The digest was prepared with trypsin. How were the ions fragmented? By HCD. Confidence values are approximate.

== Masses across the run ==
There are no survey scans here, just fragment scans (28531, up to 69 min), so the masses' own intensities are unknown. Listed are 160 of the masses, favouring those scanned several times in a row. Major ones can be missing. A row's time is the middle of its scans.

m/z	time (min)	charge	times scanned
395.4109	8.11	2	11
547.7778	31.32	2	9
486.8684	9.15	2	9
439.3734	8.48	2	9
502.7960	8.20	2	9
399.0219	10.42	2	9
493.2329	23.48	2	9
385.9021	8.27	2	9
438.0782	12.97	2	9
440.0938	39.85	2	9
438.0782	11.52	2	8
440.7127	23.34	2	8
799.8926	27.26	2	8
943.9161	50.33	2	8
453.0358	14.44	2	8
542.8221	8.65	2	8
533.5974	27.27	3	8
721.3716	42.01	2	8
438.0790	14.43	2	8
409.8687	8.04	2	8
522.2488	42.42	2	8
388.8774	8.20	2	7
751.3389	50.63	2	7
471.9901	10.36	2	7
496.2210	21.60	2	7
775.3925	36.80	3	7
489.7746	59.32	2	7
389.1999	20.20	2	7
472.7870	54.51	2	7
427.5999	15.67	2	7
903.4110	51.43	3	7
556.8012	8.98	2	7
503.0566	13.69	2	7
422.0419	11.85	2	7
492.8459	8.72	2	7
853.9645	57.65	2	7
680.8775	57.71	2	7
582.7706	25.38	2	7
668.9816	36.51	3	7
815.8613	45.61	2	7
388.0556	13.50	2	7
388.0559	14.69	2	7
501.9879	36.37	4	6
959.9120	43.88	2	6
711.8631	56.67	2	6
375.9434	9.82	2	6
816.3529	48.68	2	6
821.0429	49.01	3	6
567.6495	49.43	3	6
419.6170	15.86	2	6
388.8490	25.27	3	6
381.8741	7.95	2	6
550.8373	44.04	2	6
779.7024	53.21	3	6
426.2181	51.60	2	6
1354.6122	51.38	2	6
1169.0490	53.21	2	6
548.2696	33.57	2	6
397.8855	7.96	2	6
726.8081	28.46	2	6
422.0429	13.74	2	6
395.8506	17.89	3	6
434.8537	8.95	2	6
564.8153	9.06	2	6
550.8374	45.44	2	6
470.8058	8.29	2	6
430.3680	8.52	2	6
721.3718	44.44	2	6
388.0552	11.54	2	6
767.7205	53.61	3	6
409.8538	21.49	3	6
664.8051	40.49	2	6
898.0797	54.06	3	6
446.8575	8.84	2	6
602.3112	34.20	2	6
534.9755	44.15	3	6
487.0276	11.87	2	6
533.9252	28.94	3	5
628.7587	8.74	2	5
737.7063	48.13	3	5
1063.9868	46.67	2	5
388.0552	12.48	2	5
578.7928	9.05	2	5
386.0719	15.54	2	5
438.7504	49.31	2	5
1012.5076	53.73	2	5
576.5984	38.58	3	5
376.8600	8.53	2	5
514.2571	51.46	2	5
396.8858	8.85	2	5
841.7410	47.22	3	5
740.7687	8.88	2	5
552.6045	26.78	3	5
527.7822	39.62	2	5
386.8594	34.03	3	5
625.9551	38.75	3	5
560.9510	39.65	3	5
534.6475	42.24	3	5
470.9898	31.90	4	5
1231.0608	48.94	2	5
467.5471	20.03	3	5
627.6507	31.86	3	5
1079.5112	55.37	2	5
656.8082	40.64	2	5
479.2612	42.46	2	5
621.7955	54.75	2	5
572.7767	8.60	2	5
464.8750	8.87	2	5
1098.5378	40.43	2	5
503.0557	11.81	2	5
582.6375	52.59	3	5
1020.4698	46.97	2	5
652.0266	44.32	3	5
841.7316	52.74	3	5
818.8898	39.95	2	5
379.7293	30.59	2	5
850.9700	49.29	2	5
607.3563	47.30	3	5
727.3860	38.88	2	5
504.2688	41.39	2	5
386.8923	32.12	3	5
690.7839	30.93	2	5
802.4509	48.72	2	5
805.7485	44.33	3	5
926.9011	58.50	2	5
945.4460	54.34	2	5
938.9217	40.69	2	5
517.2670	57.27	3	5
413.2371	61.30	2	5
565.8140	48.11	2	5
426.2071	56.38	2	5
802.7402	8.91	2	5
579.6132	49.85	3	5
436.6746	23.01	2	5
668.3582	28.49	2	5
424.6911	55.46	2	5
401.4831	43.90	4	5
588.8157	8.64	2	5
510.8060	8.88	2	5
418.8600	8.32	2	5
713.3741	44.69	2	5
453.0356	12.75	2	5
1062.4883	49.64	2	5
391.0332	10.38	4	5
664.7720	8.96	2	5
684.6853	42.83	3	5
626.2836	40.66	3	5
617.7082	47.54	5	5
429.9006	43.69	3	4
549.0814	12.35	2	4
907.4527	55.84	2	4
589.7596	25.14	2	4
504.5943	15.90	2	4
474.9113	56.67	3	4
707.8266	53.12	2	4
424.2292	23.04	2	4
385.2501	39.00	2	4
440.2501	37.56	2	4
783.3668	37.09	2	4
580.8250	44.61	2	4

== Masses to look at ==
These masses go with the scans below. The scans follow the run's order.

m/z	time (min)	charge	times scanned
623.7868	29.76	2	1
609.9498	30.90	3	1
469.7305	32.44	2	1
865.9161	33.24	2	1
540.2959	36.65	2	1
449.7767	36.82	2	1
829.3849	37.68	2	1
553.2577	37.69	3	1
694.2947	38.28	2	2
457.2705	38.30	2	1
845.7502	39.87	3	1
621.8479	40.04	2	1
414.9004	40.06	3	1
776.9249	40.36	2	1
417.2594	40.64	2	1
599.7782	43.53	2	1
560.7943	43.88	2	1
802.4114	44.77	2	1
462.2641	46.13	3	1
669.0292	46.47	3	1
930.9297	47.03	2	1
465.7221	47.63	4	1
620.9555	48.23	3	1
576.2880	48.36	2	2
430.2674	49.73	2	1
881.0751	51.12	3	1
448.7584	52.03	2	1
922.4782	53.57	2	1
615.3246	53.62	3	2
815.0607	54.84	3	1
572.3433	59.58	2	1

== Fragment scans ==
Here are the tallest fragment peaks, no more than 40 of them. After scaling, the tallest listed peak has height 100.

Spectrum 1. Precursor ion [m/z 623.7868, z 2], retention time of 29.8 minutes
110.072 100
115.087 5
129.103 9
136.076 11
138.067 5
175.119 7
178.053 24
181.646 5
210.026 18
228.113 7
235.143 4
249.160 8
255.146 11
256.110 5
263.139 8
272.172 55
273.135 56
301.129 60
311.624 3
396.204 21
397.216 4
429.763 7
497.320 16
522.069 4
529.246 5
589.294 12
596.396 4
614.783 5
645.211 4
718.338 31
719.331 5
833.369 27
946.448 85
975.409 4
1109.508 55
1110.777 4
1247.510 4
Top candidate: HYLDESTEPR (confidence 99%)
Fragment annotation: y1 at 175.119, y2 at 272.172, y5 at 589.294, y6 at 718.338, y7 at 833.369, y8 at 946.448, y9 at 1109.508, b2 at 301.129, b4 at 529.246, b8 at 975.409, y2-NH3 at 255.146, b3-H2O at 396.204, a2 at 273.135, prec-H2O++ at 614.783, imm(H) at 110.072, imm(Y) at 136.076

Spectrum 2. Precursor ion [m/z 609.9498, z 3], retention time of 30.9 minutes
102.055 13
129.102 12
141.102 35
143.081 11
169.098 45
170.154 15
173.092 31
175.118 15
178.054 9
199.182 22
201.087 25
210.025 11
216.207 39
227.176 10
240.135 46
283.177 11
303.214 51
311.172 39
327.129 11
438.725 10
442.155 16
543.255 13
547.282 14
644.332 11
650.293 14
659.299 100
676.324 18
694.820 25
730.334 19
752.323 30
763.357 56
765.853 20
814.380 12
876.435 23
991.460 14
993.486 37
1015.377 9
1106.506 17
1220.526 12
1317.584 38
Top candidate: AEPAAAPNDDLSEEDKR (confidence 99%)
Fragment annotation: y1 at 175.118, y2 at 303.214, y4 at 547.282, y5 at 676.324, y6 at 763.357, y7 at 876.435, y7++ at 438.725, y8 at 991.460, y9 at 1106.506, y10 at 1220.526, y11 at 1317.584, y11++ at 659.299, y12++ at 694.820, y13++ at 730.334, y14++ at 765.853, y15++ at 814.380, y15+++ at 543.255, b2 at 201.087, y11-H2O++ at 650.293, a2 at 173.092, internal-PA-CO at 141.102, internal-AA at 143.081, internal-PA at 169.098, internal-PAA at 240.135, internal-PAAA at 311.172, internal-PND at 327.129, internal-PNDD at 442.155, imm(E) at 102.055

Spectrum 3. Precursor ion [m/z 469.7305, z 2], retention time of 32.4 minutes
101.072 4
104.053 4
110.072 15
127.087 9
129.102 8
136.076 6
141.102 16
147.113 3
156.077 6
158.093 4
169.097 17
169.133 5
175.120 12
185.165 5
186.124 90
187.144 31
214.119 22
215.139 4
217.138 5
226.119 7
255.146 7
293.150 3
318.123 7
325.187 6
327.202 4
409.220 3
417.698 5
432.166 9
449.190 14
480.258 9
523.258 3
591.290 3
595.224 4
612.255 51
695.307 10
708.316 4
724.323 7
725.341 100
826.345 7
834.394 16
Top candidate: NVLYNC(cam)R (confidence 99%)
Fragment annotation: y1 at 175.120, y3 at 449.190, y4 at 612.255, y5 at 725.341, b2 at 214.119, b3 at 327.202, y1-NH3 at 158.093, y2-NH3 at 318.123, y3-NH3 at 432.166, y4-NH3 at 595.224, y5-NH3 at 708.316, a2 at 186.124, imm(Y) at 136.076

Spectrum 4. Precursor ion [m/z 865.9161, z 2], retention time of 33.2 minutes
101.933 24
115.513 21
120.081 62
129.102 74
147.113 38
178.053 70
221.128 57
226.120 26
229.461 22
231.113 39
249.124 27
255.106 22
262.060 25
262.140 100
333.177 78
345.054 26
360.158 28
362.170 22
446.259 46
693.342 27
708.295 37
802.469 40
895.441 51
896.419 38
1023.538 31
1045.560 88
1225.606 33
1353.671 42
Top candidate: FTEESNKYNTALADK (confidence 99%)
Fragment annotation: y1 at 147.113, y2 at 262.140, y3 at 333.177, y4 at 446.259, y8 at 895.441, y9 at 1023.538, y12 at 1353.671, b2 at 249.124, b6 at 708.295, y1-H2O at 129.102, b2-H2O at 231.113, b3-H2O at 360.158, a2 at 221.128, imm(F) at 120.081

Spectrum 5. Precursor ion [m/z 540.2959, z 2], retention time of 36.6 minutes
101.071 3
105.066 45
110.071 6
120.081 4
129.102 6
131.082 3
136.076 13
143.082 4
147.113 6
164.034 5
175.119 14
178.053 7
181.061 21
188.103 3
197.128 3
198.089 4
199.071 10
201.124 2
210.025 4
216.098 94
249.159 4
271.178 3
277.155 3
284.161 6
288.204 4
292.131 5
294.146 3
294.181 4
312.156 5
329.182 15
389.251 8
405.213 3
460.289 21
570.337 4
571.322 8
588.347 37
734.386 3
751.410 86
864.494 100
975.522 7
Top candidate: SQLYQATIR (confidence 99%)
Fragment annotation: y1 at 175.119, y2 at 288.204, y3 at 389.251, y4 at 460.289, y5 at 588.347, y6 at 751.410, y7 at 864.494, b2 at 216.098, b3 at 329.182, y2-NH3 at 271.178, y5-H2O at 570.337, y5-NH3 at 571.322, y6-NH3 at 734.386, y8-NH3 at 975.522, b2-H2O at 198.089, b2-NH3 at 199.071, b3-NH3 at 312.156, a2 at 188.103, internal-LY-CO at 249.159, internal-LY at 277.155, internal-YQ at 292.131, internal-QLY at 405.213, imm(Q) at 101.071, imm(Y) at 136.076

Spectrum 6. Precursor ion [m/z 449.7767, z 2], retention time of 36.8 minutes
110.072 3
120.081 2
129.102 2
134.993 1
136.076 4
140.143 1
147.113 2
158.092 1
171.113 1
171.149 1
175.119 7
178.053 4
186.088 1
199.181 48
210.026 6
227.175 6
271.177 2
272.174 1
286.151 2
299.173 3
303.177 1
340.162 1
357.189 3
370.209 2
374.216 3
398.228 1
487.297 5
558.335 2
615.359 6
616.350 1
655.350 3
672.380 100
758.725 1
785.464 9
Top candidate: LIGGALAQR (confidence 99%)
Fragment annotation: y1 at 175.119, y2 at 303.177, y3 at 374.216, y4 at 487.297, y5 at 558.335, y6 at 615.359, y7 at 672.380, y8 at 785.464, b2 at 227.175, y1-NH3 at 158.092, y2-NH3 at 286.151, y3-NH3 at 357.189, y7-NH3 at 655.350, a2 at 199.181, internal-IG at 171.113, internal-GGA at 186.088, internal-IGGA at 299.173

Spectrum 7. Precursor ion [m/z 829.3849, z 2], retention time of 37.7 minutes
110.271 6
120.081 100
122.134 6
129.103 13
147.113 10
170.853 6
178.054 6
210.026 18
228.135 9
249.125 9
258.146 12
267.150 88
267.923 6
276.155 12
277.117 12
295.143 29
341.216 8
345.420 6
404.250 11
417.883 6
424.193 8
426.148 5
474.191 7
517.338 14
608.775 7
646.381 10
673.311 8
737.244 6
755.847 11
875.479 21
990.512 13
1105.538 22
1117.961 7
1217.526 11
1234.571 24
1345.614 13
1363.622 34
Top candidate: FFEEDDTQELKEK (confidence 99%)
Fragment annotation: y1 at 147.113, y2 at 276.155, y3 at 404.250, y4 at 517.338, y5 at 646.381, y7 at 875.479, y8 at 990.512, y9 at 1105.538, y10 at 1234.571, y11 at 1363.622, y12++ at 755.847, b2 at 295.143, b3 at 424.193, y1-H2O at 129.103, y2-H2O at 258.146, y11-H2O at 1345.614, y11-H2O++ at 673.311, a2 at 267.150, internal-FE-CO at 249.125, internal-FE at 277.117, imm(F) at 120.081

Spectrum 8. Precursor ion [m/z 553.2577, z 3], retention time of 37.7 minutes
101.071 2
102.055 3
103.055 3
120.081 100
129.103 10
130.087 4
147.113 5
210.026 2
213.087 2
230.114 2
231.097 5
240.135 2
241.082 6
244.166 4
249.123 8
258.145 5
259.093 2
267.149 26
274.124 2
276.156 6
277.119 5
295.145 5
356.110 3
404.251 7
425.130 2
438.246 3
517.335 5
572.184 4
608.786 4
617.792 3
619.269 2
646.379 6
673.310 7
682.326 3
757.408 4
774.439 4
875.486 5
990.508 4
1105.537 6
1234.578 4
Same neutral mass as scan 7, at another charge and at about the same time. Recurring here: that scan's y2, y3, y4, y5, y7, y8, y9 and y10.
Top candidate: FFEEDDTQELKEK (confidence 99%)
Fragment annotation: y1 at 147.113, y2 at 276.156, y3 at 404.251, y4 at 517.335, y5 at 646.379, y6 at 774.439, y7 at 875.486, y7++ at 438.246, y8 at 990.508, y9 at 1105.537, y10 at 1234.578, y10++ at 617.792, b2 at 295.145, y1-H2O at 129.103, y1-NH3 at 130.087, y2-H2O at 258.145, y6-NH3 at 757.408, y10-H2O++ at 608.786, y11-H2O++ at 673.310, a2 at 267.149, internal-TQ at 230.114, internal-EE-CO at 231.097, internal-EE-H2O at 241.082, internal-FE-CO at 249.123, internal-EE at 259.093, internal-FE at 277.119, imm(Q) at 101.071, imm(E) at 102.055, imm(F) at 120.081

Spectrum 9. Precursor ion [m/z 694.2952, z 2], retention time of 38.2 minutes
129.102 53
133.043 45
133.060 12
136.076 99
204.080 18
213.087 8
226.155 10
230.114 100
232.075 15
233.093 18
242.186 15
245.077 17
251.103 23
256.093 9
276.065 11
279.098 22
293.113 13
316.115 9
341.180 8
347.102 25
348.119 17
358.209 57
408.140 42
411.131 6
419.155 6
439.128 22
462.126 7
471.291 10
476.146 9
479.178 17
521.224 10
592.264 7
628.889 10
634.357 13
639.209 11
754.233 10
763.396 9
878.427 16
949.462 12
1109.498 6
Top candidate: YDC(cam)ADEYIKPN (confidence 99%)
Fragment annotation: y1 at 133.060, y2 at 230.114, y3 at 358.209, y4 at 471.291, y5 at 634.357, y6 at 763.396, y7 at 878.427, y8 at 949.462, y9 at 1109.498, b2 at 279.098, b3 at 439.128, b6 at 754.233, y2-NH3 at 213.087, y3-NH3 at 341.180, a2 at 251.103, a3 at 411.131, internal-C(cam)A-CO at 204.080, internal-KP at 226.155, internal-C(cam)A at 232.075, internal-IK at 242.186, internal-DE at 245.077, internal-DC(cam) at 276.065, internal-EY at 293.113, internal-ADE at 316.115, internal-DC(cam)A at 347.102, internal-DEY at 408.140, internal-DC(cam)AD at 462.126, internal-C(cam)ADE at 476.146, internal-ADEY at 479.178, internal-DEYI at 521.224, imm(C(cam)) at 133.043, imm(Y) at 136.076

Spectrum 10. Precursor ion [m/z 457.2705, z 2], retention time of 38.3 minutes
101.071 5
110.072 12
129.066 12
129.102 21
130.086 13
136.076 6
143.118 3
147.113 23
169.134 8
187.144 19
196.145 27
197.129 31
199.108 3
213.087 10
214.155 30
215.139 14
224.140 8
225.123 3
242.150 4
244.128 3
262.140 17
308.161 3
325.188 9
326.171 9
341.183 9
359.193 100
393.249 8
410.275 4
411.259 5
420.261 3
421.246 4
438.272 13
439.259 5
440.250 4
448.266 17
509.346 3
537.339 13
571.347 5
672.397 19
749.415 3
Top candidate: QITIVPDK (confidence 99%)
Fragment annotation: y1 at 147.113, y2 at 262.140, y3 at 359.193, y5 at 571.347, y6 at 672.397, y7++ at 393.249, b2 at 242.150, y1-H2O at 129.102, y1-NH3 at 130.086, y2-H2O at 244.128, y3-H2O at 341.183, y4-H2O at 440.250, b2-H2O at 224.140, b2-NH3 at 225.123, b3-H2O at 325.188, b3-NH3 at 326.171, b4-H2O at 438.272, b4-NH3 at 439.259, b5-H2O at 537.339, b7-H2O at 749.415, a1 at 101.071, a2 at 214.155, prec-H2O++ at 448.266, internal-VP-CO at 169.134, internal-IT-CO at 187.144, internal-VP at 197.129, internal-PD at 213.087, internal-IT at 215.139, internal-TIVP at 411.259

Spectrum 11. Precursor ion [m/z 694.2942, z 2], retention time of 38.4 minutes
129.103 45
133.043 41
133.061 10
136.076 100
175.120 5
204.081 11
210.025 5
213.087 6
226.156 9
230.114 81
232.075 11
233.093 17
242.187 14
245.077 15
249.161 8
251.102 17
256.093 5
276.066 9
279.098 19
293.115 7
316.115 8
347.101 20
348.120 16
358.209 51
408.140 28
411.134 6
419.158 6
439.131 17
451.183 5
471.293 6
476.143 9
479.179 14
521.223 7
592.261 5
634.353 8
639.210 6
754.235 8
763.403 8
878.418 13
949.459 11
The same precursor as scan 9 and at about the same time. Shared peaks include scan 9's y1, y2, y3, y4, y5, y6, y7 and y8.
Top candidate: YDC(cam)ADEYIKPN (confidence 99%)
Fragment annotation: y1 at 133.061, y2 at 230.114, y3 at 358.209, y4 at 471.293, y5 at 634.353, y6 at 763.403, y7 at 878.418, y8 at 949.459, b2 at 279.098, b3 at 439.131, b6 at 754.235, y2-NH3 at 213.087, a2 at 251.102, a3 at 411.134, internal-C(cam)A-CO at 204.081, internal-KP at 226.156, internal-C(cam)A at 232.075, internal-IK at 242.187, internal-DE at 245.077, internal-DC(cam) at 276.066, internal-EY at 293.115, internal-ADE at 316.115, internal-DC(cam)A at 347.101, internal-DEY at 408.140, internal-C(cam)ADE at 476.143, internal-ADEY at 479.179, internal-DEYI at 521.223, imm(C(cam)) at 133.043, imm(Y) at 136.076

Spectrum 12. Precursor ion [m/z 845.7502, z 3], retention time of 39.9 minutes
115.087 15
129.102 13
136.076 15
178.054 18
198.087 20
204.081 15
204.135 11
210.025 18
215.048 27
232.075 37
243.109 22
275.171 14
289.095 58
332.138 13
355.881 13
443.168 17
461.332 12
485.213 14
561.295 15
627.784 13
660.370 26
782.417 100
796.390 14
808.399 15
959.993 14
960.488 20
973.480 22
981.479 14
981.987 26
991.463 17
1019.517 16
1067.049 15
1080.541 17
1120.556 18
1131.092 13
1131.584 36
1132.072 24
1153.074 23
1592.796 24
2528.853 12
Top candidate: AC(cam)GATIVN(deam)RTEELKESDVGTQAGK (confidence 90%)
Fragment annotation: y2 at 204.135, y3 at 275.171, y6 at 561.295, y7 at 660.370, y10 at 991.463, y15++ at 796.390, y18++ at 981.479, b2 at 232.075, b3 at 289.095, y1-H2O at 129.102, b5-H2O at 443.168, a2 at 204.081, y18++ isotope at 981.987

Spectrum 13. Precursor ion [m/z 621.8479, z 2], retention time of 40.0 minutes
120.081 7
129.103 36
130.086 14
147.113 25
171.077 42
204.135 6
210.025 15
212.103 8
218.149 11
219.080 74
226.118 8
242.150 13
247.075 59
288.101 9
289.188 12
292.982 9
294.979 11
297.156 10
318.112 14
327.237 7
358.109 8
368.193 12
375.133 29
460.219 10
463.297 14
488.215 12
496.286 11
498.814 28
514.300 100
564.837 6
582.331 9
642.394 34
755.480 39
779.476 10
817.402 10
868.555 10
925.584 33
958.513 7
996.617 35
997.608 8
Top candidate: DMAGLLKPQAAK (confidence 99%)
Fragment annotation: y1 at 147.113, y2 at 218.149, y3 at 289.188, y5 at 514.300, y6 at 642.394, y7 at 755.480, y8 at 868.555, y9 at 925.584, y9++ at 463.297, y10 at 996.617, y10++ at 498.814, b2 at 247.075, b3 at 318.112, b4 at 375.133, b5 at 488.215, y1-H2O at 129.103, y1-NH3 at 130.086, a2 at 219.080, internal-PQ at 226.118, internal-AGL at 242.150, internal-PQA at 297.156, internal-PQAA at 368.193

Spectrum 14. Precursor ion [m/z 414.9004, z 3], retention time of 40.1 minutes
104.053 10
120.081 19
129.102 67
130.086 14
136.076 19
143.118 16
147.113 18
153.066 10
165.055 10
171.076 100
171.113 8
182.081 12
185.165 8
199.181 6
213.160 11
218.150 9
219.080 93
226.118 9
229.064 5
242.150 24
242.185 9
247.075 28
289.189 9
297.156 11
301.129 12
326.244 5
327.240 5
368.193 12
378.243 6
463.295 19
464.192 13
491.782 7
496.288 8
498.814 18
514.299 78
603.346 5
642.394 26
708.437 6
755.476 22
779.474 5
Same neutral mass as scan 13, in a different charge state and at about the same time. The peaks in common include scan 13's y1, y2, y3, y5, y6, y7, y9++ and y10++.
Top candidate: DMAGLLKPQAAK (confidence 99%)
Fragment annotation: y1 at 147.113, y2 at 218.150, y3 at 289.189, y5 at 514.299, y6 at 642.394, y7 at 755.476, y7++ at 378.243, y9++ at 463.295, y10++ at 498.814, b2 at 247.075, y1-H2O at 129.102, y1-NH3 at 130.086, b2-H2O at 229.064, a2 at 219.080, internal-GL-CO at 143.118, internal-GL at 171.113, internal-PQ at 226.118, internal-AGL at 242.150, internal-LK at 242.185, internal-PQA at 297.156, internal-PQAA at 368.193, imm(M) at 104.053

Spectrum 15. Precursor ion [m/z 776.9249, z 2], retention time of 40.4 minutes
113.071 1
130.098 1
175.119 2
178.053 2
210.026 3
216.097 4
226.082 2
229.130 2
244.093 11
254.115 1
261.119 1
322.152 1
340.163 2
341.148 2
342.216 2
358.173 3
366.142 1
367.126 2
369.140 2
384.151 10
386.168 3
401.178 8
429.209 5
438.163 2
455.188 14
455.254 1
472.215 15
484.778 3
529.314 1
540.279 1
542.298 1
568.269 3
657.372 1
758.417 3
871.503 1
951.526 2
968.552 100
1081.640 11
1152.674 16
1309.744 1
Top candidate: NER(cit)AIPITQTGPVR (confidence 90%)
Fragment annotation: y1 at 175.119, y5 at 529.314, y6 at 657.372, y7 at 758.417, y8 at 871.503, y9 at 968.552, y9++ at 484.778, y10 at 1081.640, y11 at 1152.674, b2 at 244.093, b3 at 401.178, b4 at 472.215, y9-NH3 at 951.526, b2-H2O at 226.082, b3-NH3 at 384.151, b4-NH3 at 455.188, b5-NH3 at 568.269, a2 at 216.097, internal-R(cit)A at 229.130, internal-ER(cit)A-H2O at 340.163, internal-R(cit)AI at 342.216, internal-ER(cit)A at 358.173

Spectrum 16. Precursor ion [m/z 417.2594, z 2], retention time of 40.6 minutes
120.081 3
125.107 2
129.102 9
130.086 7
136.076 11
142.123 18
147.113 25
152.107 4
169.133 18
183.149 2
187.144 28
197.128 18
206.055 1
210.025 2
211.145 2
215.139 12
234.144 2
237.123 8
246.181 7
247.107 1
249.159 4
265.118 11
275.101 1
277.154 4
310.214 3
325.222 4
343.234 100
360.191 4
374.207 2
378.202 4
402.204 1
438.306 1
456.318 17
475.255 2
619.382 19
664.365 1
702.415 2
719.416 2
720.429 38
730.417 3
Top candidate: ITYLPVK (confidence 99%)
Fragment annotation: y1 at 147.113, y2 at 246.181, y3 at 343.234, y4 at 456.318, y5 at 619.382, y6 at 720.429, b2 at 215.139, b3 at 378.202, y1-H2O at 129.102, y1-NH3 at 130.086, y3-H2O at 325.222, y4-H2O at 438.306, y6-H2O at 702.415, b2-H2O at 197.128, b3-H2O at 360.191, a2 at 187.144, internal-LP-CO at 183.149, internal-LP at 211.145, internal-TY-CO at 237.123, internal-TY-H2O at 247.107, internal-YL-CO at 249.159, internal-TY at 265.118, internal-YL at 277.154, internal-LPV at 310.214, internal-YLP at 374.207, internal-TYLP at 475.255, imm(Y) at 136.076

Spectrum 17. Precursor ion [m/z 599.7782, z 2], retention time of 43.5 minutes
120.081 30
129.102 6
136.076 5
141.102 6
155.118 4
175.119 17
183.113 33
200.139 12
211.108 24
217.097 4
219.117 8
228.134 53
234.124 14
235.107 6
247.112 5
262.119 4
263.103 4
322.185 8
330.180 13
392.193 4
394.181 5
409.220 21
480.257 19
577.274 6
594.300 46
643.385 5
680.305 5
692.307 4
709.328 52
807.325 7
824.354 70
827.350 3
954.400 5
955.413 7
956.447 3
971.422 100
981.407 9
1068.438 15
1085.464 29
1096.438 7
Top candidate: LNFDDNASFR (confidence 99%)
Fragment annotation: y1 at 175.119, y2 at 322.185, y3 at 409.220, y4 at 480.257, y5 at 594.300, y6 at 709.328, y7 at 824.354, y8 at 971.422, y9 at 1085.464, b2 at 228.134, y3-NH3 at 392.193, y5-NH3 at 577.274, y7-NH3 at 807.325, y8-NH3 at 954.400, y9-NH3 at 1068.438, b2-NH3 at 211.108, a2 at 200.139, internal-SF-H2O at 217.097, internal-NF-CO at 234.124, internal-SF at 235.107, internal-NF at 262.119, internal-FD at 263.103, imm(F) at 120.081

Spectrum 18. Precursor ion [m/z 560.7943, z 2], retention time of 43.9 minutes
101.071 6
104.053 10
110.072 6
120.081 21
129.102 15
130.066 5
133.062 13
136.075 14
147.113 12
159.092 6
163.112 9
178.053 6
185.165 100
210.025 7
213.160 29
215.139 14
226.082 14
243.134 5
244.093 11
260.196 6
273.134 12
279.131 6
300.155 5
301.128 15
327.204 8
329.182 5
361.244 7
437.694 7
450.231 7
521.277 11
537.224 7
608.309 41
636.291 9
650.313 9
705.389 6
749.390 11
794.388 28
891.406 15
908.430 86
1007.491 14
Top candidate: LVNWSC(cam)TLK (confidence 99%)
Fragment annotation: y1 at 147.113, y2 at 260.196, y3 at 361.244, y4 at 521.277, y5 at 608.309, y6 at 794.388, y7 at 908.430, y8 at 1007.491, b2 at 213.160, b3 at 327.204, y1-H2O at 129.102, y7-NH3 at 891.406, a2 at 185.165, internal-TL at 215.139, internal-NW-CO at 273.134, internal-NW at 301.128, imm(W) at 159.092

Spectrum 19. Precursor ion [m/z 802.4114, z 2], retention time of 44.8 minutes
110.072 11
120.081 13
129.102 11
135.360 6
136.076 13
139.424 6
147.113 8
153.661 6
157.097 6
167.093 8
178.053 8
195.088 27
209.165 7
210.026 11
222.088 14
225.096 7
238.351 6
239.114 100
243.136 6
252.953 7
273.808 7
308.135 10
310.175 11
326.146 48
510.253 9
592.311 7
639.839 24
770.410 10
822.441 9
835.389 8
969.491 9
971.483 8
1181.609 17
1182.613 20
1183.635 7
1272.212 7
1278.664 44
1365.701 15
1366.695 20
Top candidate: THSPPISDLQAFYK (confidence 99%)
Fragment annotation: y1 at 147.113, y2 at 310.175, y8 at 971.483, y10 at 1181.609, y11 at 1278.664, y11++ at 639.839, y12 at 1365.701, b2 at 239.114, b3 at 326.146, b8 at 835.389, y1-H2O at 129.102, b3-H2O at 308.135, internal-HS at 225.096, internal-PPISD at 510.253, imm(H) at 110.072, imm(F) at 120.081, imm(Y) at 136.076, y10 isotope at 1182.613, y12 isotope at 1366.695

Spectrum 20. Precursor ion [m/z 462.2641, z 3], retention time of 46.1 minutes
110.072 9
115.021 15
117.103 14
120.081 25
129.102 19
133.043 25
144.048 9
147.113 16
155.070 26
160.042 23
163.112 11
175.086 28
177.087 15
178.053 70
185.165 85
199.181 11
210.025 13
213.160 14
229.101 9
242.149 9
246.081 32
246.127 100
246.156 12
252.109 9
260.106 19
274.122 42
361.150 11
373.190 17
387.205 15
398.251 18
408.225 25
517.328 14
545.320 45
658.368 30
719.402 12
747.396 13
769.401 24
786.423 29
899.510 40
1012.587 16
Top candidate: IVC(cam)LIQLHNFK (confidence 99%)
Fragment annotation: y1 at 147.113, y3 at 408.225, y5 at 658.368, y6 at 786.423, y7 at 899.510, y8 at 1012.587, b2 at 213.160, b3 at 373.190, y1-H2O at 129.102, y6-NH3 at 769.401, a2 at 185.165, internal-C(cam)LI at 387.205, imm(H) at 110.072, imm(F) at 120.081, imm(C(cam)) at 133.043

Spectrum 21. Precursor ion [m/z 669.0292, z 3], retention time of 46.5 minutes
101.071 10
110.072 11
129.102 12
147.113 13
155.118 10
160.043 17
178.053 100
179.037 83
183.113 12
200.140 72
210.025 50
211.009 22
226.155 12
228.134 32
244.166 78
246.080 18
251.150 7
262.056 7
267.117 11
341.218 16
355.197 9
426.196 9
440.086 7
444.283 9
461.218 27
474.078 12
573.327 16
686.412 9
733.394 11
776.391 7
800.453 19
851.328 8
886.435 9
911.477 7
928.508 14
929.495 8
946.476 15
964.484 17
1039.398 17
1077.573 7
Top candidate: NLIIHNN(deam)GSIQNIESIPK (confidence 75%) / NLIIHN(deam)NGSIQNIESIPK (confidence 20%)
Same sequence; the site is what is uncertain.
Fragment annotation (first sequence): y1 at 147.113, y2 at 244.166, y4 at 444.283, y5 at 573.327, y6 at 686.412, y7 at 800.453, y8 at 928.508, y14++ at 776.391, b2 at 228.134, b3 at 341.218, b9 at 964.484, b10 at 1077.573, y1-H2O at 129.102, y2-H2O at 226.155, y8-NH3 at 911.477, b9-H2O at 946.476, a2 at 200.140, internal-IH at 251.150, imm(Q) at 101.071, imm(H) at 110.072

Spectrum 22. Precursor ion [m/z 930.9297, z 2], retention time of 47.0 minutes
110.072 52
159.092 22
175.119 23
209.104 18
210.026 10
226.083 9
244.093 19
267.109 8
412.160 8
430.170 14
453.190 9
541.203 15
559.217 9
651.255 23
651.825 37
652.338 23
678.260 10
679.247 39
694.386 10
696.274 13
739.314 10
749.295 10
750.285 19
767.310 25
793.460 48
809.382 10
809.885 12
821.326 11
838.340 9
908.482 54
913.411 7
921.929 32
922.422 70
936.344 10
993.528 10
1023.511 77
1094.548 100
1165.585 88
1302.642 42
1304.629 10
Top candidate: QDWEHAAN(deam)DVSFATIR (confidence 99%)
Fragment annotation: y1 at 175.119, y6 at 694.386, y7 at 793.460, y8 at 908.482, y9 at 1023.511, y10 at 1094.548, y11 at 1165.585, y12 at 1302.642, y12++ at 651.825, y14++ at 809.382, b2 at 244.093, b3 at 430.170, b4 at 559.217, b5 at 696.274, b6 at 767.310, b7 at 838.340, b2-H2O at 226.083, b3-H2O at 412.160, b4-H2O at 541.203, b5-H2O at 678.260, b5-NH3 at 679.247, b6-H2O at 749.295, b6-NH3 at 750.285, b7-NH3 at 821.326, b8-NH3 at 936.344, a6 at 739.314, prec-H2O++ at 921.929, prec-NH3++ at 922.422, internal-HA at 209.104, internal-EH at 267.109, internal-WEH at 453.190, imm(H) at 110.072, imm(W) at 159.092, y14++ isotope at 809.885

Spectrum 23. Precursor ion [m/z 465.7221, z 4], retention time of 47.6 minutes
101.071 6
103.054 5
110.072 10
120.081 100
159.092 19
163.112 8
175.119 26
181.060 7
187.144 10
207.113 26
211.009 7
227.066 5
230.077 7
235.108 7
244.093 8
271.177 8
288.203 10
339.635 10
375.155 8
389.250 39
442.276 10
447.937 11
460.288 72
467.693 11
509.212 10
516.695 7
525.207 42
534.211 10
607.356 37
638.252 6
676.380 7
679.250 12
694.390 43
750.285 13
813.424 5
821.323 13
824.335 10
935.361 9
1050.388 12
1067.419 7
Compared with scan 22, this peptide measures about 0.99 Da lighter. Recurring here: that scan's b2, y1 and y6.
Top candidate: QDWEHAANDVSFATIR (confidence 99%)
Fragment annotation: y1 at 175.119, y2 at 288.203, y3 at 389.250, y4 at 460.288, y5 at 607.356, y6 at 694.390, b2 at 244.093, b9 at 1067.419, b9++ at 534.211, y2-NH3 at 271.177, y4-H2O at 442.276, y6-H2O at 676.380, b2-NH3 at 227.066, b5-NH3 at 679.250, b5-H2O++ at 339.635, b6-NH3 at 750.285, b6-H2O++ at 375.155, b7-NH3 at 821.323, b8-NH3 at 935.361, b8-H2O++ at 467.693, b9-NH3 at 1050.388, b9-H2O++ at 525.207, a1 at 101.071, internal-SF-CO at 207.113, internal-ND at 230.077, internal-SF at 235.108, imm(H) at 110.072, imm(F) at 120.081, imm(W) at 159.092

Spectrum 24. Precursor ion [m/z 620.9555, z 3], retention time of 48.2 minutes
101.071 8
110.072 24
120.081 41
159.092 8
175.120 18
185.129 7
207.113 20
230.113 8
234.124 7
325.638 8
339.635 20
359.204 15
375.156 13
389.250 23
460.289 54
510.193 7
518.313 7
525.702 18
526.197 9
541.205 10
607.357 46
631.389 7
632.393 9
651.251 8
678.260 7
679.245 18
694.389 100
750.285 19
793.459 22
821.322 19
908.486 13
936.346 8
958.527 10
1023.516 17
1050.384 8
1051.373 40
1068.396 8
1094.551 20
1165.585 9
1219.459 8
The same neutral mass as scan 22, at another charge. Shared peaks include scan 22's y1, y6, y7, y8, y9, y10 and y11.
Top candidate: QDWEHAAN(deam)DVSFATIR (confidence 99%)
Fragment annotation: y1 at 175.120, y3 at 389.250, y4 at 460.289, y5 at 607.357, y6 at 694.389, y7 at 793.459, y8 at 908.486, y9 at 1023.516, y10 at 1094.551, y11 at 1165.585, b9 at 1068.396, b4-H2O at 541.205, b5-H2O at 678.260, b5-NH3 at 679.245, b5-H2O++ at 339.635, b6-NH3 at 750.285, b6-H2O++ at 375.156, b7-NH3 at 821.322, b8-NH3 at 936.346, b9-H2O at 1050.384, b9-NH3 at 1051.373, b9-H2O++ at 525.702, b9-NH3++ at 526.197, a1 at 101.071, imm(H) at 110.072, imm(F) at 120.081, imm(W) at 159.092

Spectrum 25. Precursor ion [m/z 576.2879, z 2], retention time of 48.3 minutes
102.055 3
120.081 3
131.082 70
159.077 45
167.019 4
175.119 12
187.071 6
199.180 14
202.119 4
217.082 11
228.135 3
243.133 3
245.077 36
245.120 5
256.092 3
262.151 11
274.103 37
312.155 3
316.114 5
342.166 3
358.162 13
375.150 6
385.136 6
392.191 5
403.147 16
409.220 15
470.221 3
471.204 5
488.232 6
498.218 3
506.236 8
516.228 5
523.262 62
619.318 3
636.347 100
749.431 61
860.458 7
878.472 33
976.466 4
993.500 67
Top candidate: SADELLNFSR (confidence 99%)
Fragment annotation: y1 at 175.119, y2 at 262.151, y3 at 409.220, y4 at 523.262, y5 at 636.347, y6 at 749.431, y7 at 878.472, y8 at 993.500, b2 at 159.077, b3 at 274.103, b4 at 403.147, b5 at 516.228, y3-NH3 at 392.191, y4-NH3 at 506.236, y5-NH3 at 619.318, y7-H2O at 860.458, y8-NH3 at 976.466, b3-H2O at 256.092, b4-H2O at 385.136, b5-H2O at 498.218, a2 at 131.082, a4 at 375.150, a5 at 488.232, internal-AD at 187.071, internal-DE-CO at 217.082, internal-LN at 228.135, internal-EL at 243.133, internal-DE at 245.077, internal-ADE at 316.114, internal-DEL at 358.162, imm(E) at 102.055, imm(F) at 120.081

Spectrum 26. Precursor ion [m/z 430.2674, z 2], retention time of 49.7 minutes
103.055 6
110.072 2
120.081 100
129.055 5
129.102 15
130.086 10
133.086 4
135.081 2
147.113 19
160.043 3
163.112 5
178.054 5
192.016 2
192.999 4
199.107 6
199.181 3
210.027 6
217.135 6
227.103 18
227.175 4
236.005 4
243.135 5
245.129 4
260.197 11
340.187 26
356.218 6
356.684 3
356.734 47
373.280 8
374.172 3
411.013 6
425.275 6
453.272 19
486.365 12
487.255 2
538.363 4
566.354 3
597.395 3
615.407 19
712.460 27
Top candidate: FPEIILK (confidence 99%)
Fragment annotation: y1 at 147.113, y2 at 260.197, y3 at 373.280, y4 at 486.365, y5 at 615.407, y6 at 712.460, y6++ at 356.734, b2 at 245.129, b3 at 374.172, b4 at 487.255, y1-H2O at 129.102, y1-NH3 at 130.086, y5-H2O at 597.395, a2 at 217.135, internal-PE-CO at 199.107, internal-II-CO at 199.181, internal-PE at 227.103, internal-II at 227.175, internal-EI at 243.135, internal-PEI at 340.187, internal-EII at 356.218, internal-PEII at 453.272, internal-PEIIL at 566.354, imm(F) at 120.081

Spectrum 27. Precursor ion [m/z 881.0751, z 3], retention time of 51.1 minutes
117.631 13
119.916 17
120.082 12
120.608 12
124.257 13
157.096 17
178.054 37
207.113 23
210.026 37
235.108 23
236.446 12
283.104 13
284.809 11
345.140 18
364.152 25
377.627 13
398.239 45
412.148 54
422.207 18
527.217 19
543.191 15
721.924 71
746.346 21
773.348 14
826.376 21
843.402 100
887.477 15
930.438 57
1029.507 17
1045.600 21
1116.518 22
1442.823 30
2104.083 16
Top candidate: AYEYINSALDAGEQSVSPPMQENK (confidence 90%)
Fragment annotation: y6 at 746.346, y7 at 843.402, y7++ at 422.207, y8 at 930.438, y9 at 1029.507, b2 at 235.108, b3 at 364.152, b4 at 527.217, y7-NH3 at 826.376, a2 at 207.113, internal-EQS at 345.140

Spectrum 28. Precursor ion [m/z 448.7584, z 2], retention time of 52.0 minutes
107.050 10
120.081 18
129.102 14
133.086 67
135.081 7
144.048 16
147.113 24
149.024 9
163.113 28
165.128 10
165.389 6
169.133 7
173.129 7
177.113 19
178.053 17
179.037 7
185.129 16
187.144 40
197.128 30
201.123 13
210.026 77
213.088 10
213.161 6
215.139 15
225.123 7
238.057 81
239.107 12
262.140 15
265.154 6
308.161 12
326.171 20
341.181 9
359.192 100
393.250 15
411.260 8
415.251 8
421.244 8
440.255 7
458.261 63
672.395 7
Against scan 10, this peptide measures about 17.02 Da lighter. Recurring here: scan 10's y1, y2, y3 and y6. Shifted by that mass: scan 10's b2 to 225.123.
Top candidate: (pyro)-QITIVPDK (confidence 99%)
Fragment annotation: y1 at 147.113, y2 at 262.140, y3 at 359.192, y4 at 458.261, y6 at 672.395, b2 at 225.123, b3 at 326.171, y1-H2O at 129.102, y3-H2O at 341.181, y4-H2O at 440.255, b3-H2O at 308.161, b4-H2O at 421.244, a2 at 197.128, internal-TIVP at 411.260

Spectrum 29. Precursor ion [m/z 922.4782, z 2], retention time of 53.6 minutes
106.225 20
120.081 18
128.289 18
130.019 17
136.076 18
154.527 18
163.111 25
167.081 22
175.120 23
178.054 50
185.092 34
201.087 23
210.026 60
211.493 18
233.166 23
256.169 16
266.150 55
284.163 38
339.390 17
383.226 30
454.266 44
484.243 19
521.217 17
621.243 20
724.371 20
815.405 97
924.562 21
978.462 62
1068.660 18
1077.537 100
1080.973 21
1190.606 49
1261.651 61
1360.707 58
Top candidate: AEPSVVAIVYPFTADHK (confidence 90%)
Fragment annotation: y7 at 815.405, y8 at 978.462, y9 at 1077.537, y10 at 1190.606, y11 at 1261.651, y12 at 1360.707, b2 at 201.087, b5 at 484.243, internal-PS-H2O at 167.081, internal-PS at 185.092, internal-PSVV at 383.226, internal-PSVVA at 454.266, imm(F) at 120.081, imm(Y) at 136.076

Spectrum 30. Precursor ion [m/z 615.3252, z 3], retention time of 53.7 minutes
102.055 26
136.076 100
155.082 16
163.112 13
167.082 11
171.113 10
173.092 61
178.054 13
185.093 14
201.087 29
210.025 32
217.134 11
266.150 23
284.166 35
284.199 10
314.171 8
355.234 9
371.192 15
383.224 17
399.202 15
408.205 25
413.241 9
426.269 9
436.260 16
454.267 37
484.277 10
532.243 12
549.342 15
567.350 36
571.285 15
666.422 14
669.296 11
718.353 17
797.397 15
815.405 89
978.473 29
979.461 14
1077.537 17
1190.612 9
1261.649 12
Same neutral mass as scan 29, at another charge and at about the same time. The peaks in common include that scan's b2, y7, y8, y9, y10 and y11.
Top candidate: AEPSVVAIVYPFTADHK (confidence 99%)
Fragment annotation: y2 at 284.166, y3 at 399.202, y5 at 571.285, y6 at 718.353, y7 at 815.405, y7++ at 408.205, y8 at 978.473, y9 at 1077.537, y10 at 1190.612, y11 at 1261.649, b2 at 201.087, y7-H2O at 797.397, a2 at 173.092, internal-PS-H2O at 167.082, internal-VA at 171.113, internal-PS at 185.093, internal-VAI at 284.199, internal-PSVVA at 454.267, internal-PFTAD at 532.243, internal-PSVVAI at 567.350, internal-PFTADH at 669.296, imm(E) at 102.055, imm(Y) at 136.076

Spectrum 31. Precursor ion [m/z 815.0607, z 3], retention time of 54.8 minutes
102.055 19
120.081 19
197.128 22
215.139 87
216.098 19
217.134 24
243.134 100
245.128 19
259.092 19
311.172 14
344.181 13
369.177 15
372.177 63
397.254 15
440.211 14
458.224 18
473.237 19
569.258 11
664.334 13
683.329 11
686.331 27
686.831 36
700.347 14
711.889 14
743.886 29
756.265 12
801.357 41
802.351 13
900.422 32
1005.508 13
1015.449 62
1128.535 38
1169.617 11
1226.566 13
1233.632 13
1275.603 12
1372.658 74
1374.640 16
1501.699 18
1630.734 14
Top candidate: LEEINTLEEPFLDVDC(cam)EHIK (confidence 99%)
Fragment annotation: y3 at 397.254, y5 at 686.331, y6 at 801.357, y7 at 900.422, y8 at 1015.449, y9 at 1128.535, y10 at 1275.603, y11 at 1372.658, y11++ at 686.831, y12 at 1501.699, y13 at 1630.734, b2 at 243.134, b3 at 372.177, b6 at 700.347, b6-NH3 at 683.329, a2 at 215.139, a3 at 344.181, internal-NT at 216.098, internal-PF-CO at 217.134, internal-PF at 245.128, internal-EE at 259.092, internal-EINT at 458.224, internal-PFLD at 473.237, imm(E) at 102.055, imm(F) at 120.081

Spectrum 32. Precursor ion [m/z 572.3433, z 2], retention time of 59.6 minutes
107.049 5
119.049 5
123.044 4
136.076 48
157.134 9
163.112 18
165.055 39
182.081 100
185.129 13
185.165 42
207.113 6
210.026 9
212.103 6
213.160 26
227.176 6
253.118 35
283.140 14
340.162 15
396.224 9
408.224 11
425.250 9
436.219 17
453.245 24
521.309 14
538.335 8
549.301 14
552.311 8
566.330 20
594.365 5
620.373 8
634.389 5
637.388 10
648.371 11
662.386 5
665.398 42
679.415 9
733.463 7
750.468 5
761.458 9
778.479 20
Top candidate: VILGPNAILAY (confidence 99%)
Fragment annotation: y1 at 182.081, y2 at 253.118, b2 at 213.160, b6 at 594.365, b7 at 665.398, b8 at 778.479, b7-NH3 at 648.371, b8-NH3 at 761.458, a2 at 185.165, internal-AI-CO at 157.134, internal-AI at 185.129, internal-PN at 212.103, internal-IL at 227.176, internal-PNA at 283.140, internal-GPNA at 340.162, internal-PNAI at 396.224, imm(Y) at 136.076

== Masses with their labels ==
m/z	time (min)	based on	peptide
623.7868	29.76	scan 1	HYLDESTEPR
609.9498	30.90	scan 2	AEPAAAPNDDLSEEDKR
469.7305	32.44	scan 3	NVLYNC(cam)R
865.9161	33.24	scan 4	FTEESNKYNTALADK
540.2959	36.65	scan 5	SQLYQATIR
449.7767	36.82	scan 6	LIGGALAQR
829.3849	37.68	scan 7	FFEEDDTQELKEK
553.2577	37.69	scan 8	FFEEDDTQELKEK
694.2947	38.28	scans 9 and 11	YDC(cam)ADEYIKPN
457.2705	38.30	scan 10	QITIVPDK
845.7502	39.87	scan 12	AC(cam)GATIVN(deam)RTEELKESDVGTQAGK
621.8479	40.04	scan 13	DMAGLLKPQAAK
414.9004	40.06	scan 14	DMAGLLKPQAAK
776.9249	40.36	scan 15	NER(cit)AIPITQTGPVR
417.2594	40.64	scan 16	ITYLPVK
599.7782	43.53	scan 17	LNFDDNASFR
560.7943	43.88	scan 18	LVNWSC(cam)TLK
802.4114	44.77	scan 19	THSPPISDLQAFYK
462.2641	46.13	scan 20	IVC(cam)LIQLHNFK
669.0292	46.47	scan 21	NLIIHNN(deam)GSIQNIESIPK (site uncertain)
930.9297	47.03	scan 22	QDWEHAAN(deam)DVSFATIR
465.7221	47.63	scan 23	QDWEHAANDVSFATIR
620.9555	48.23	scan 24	QDWEHAAN(deam)DVSFATIR
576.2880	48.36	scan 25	SADELLNFSR
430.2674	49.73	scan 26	FPEIILK
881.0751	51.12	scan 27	AYEYINSALDAGEQSVSPPMQENK
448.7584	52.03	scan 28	(pyro)-QITIVPDK
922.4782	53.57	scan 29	AEPSVVAIVYPFTADHK
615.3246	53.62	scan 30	AEPSVVAIVYPFTADHK
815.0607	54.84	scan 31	LEEINTLEEPFLDVDC(cam)EHIK
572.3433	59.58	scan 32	VILGPNAILAY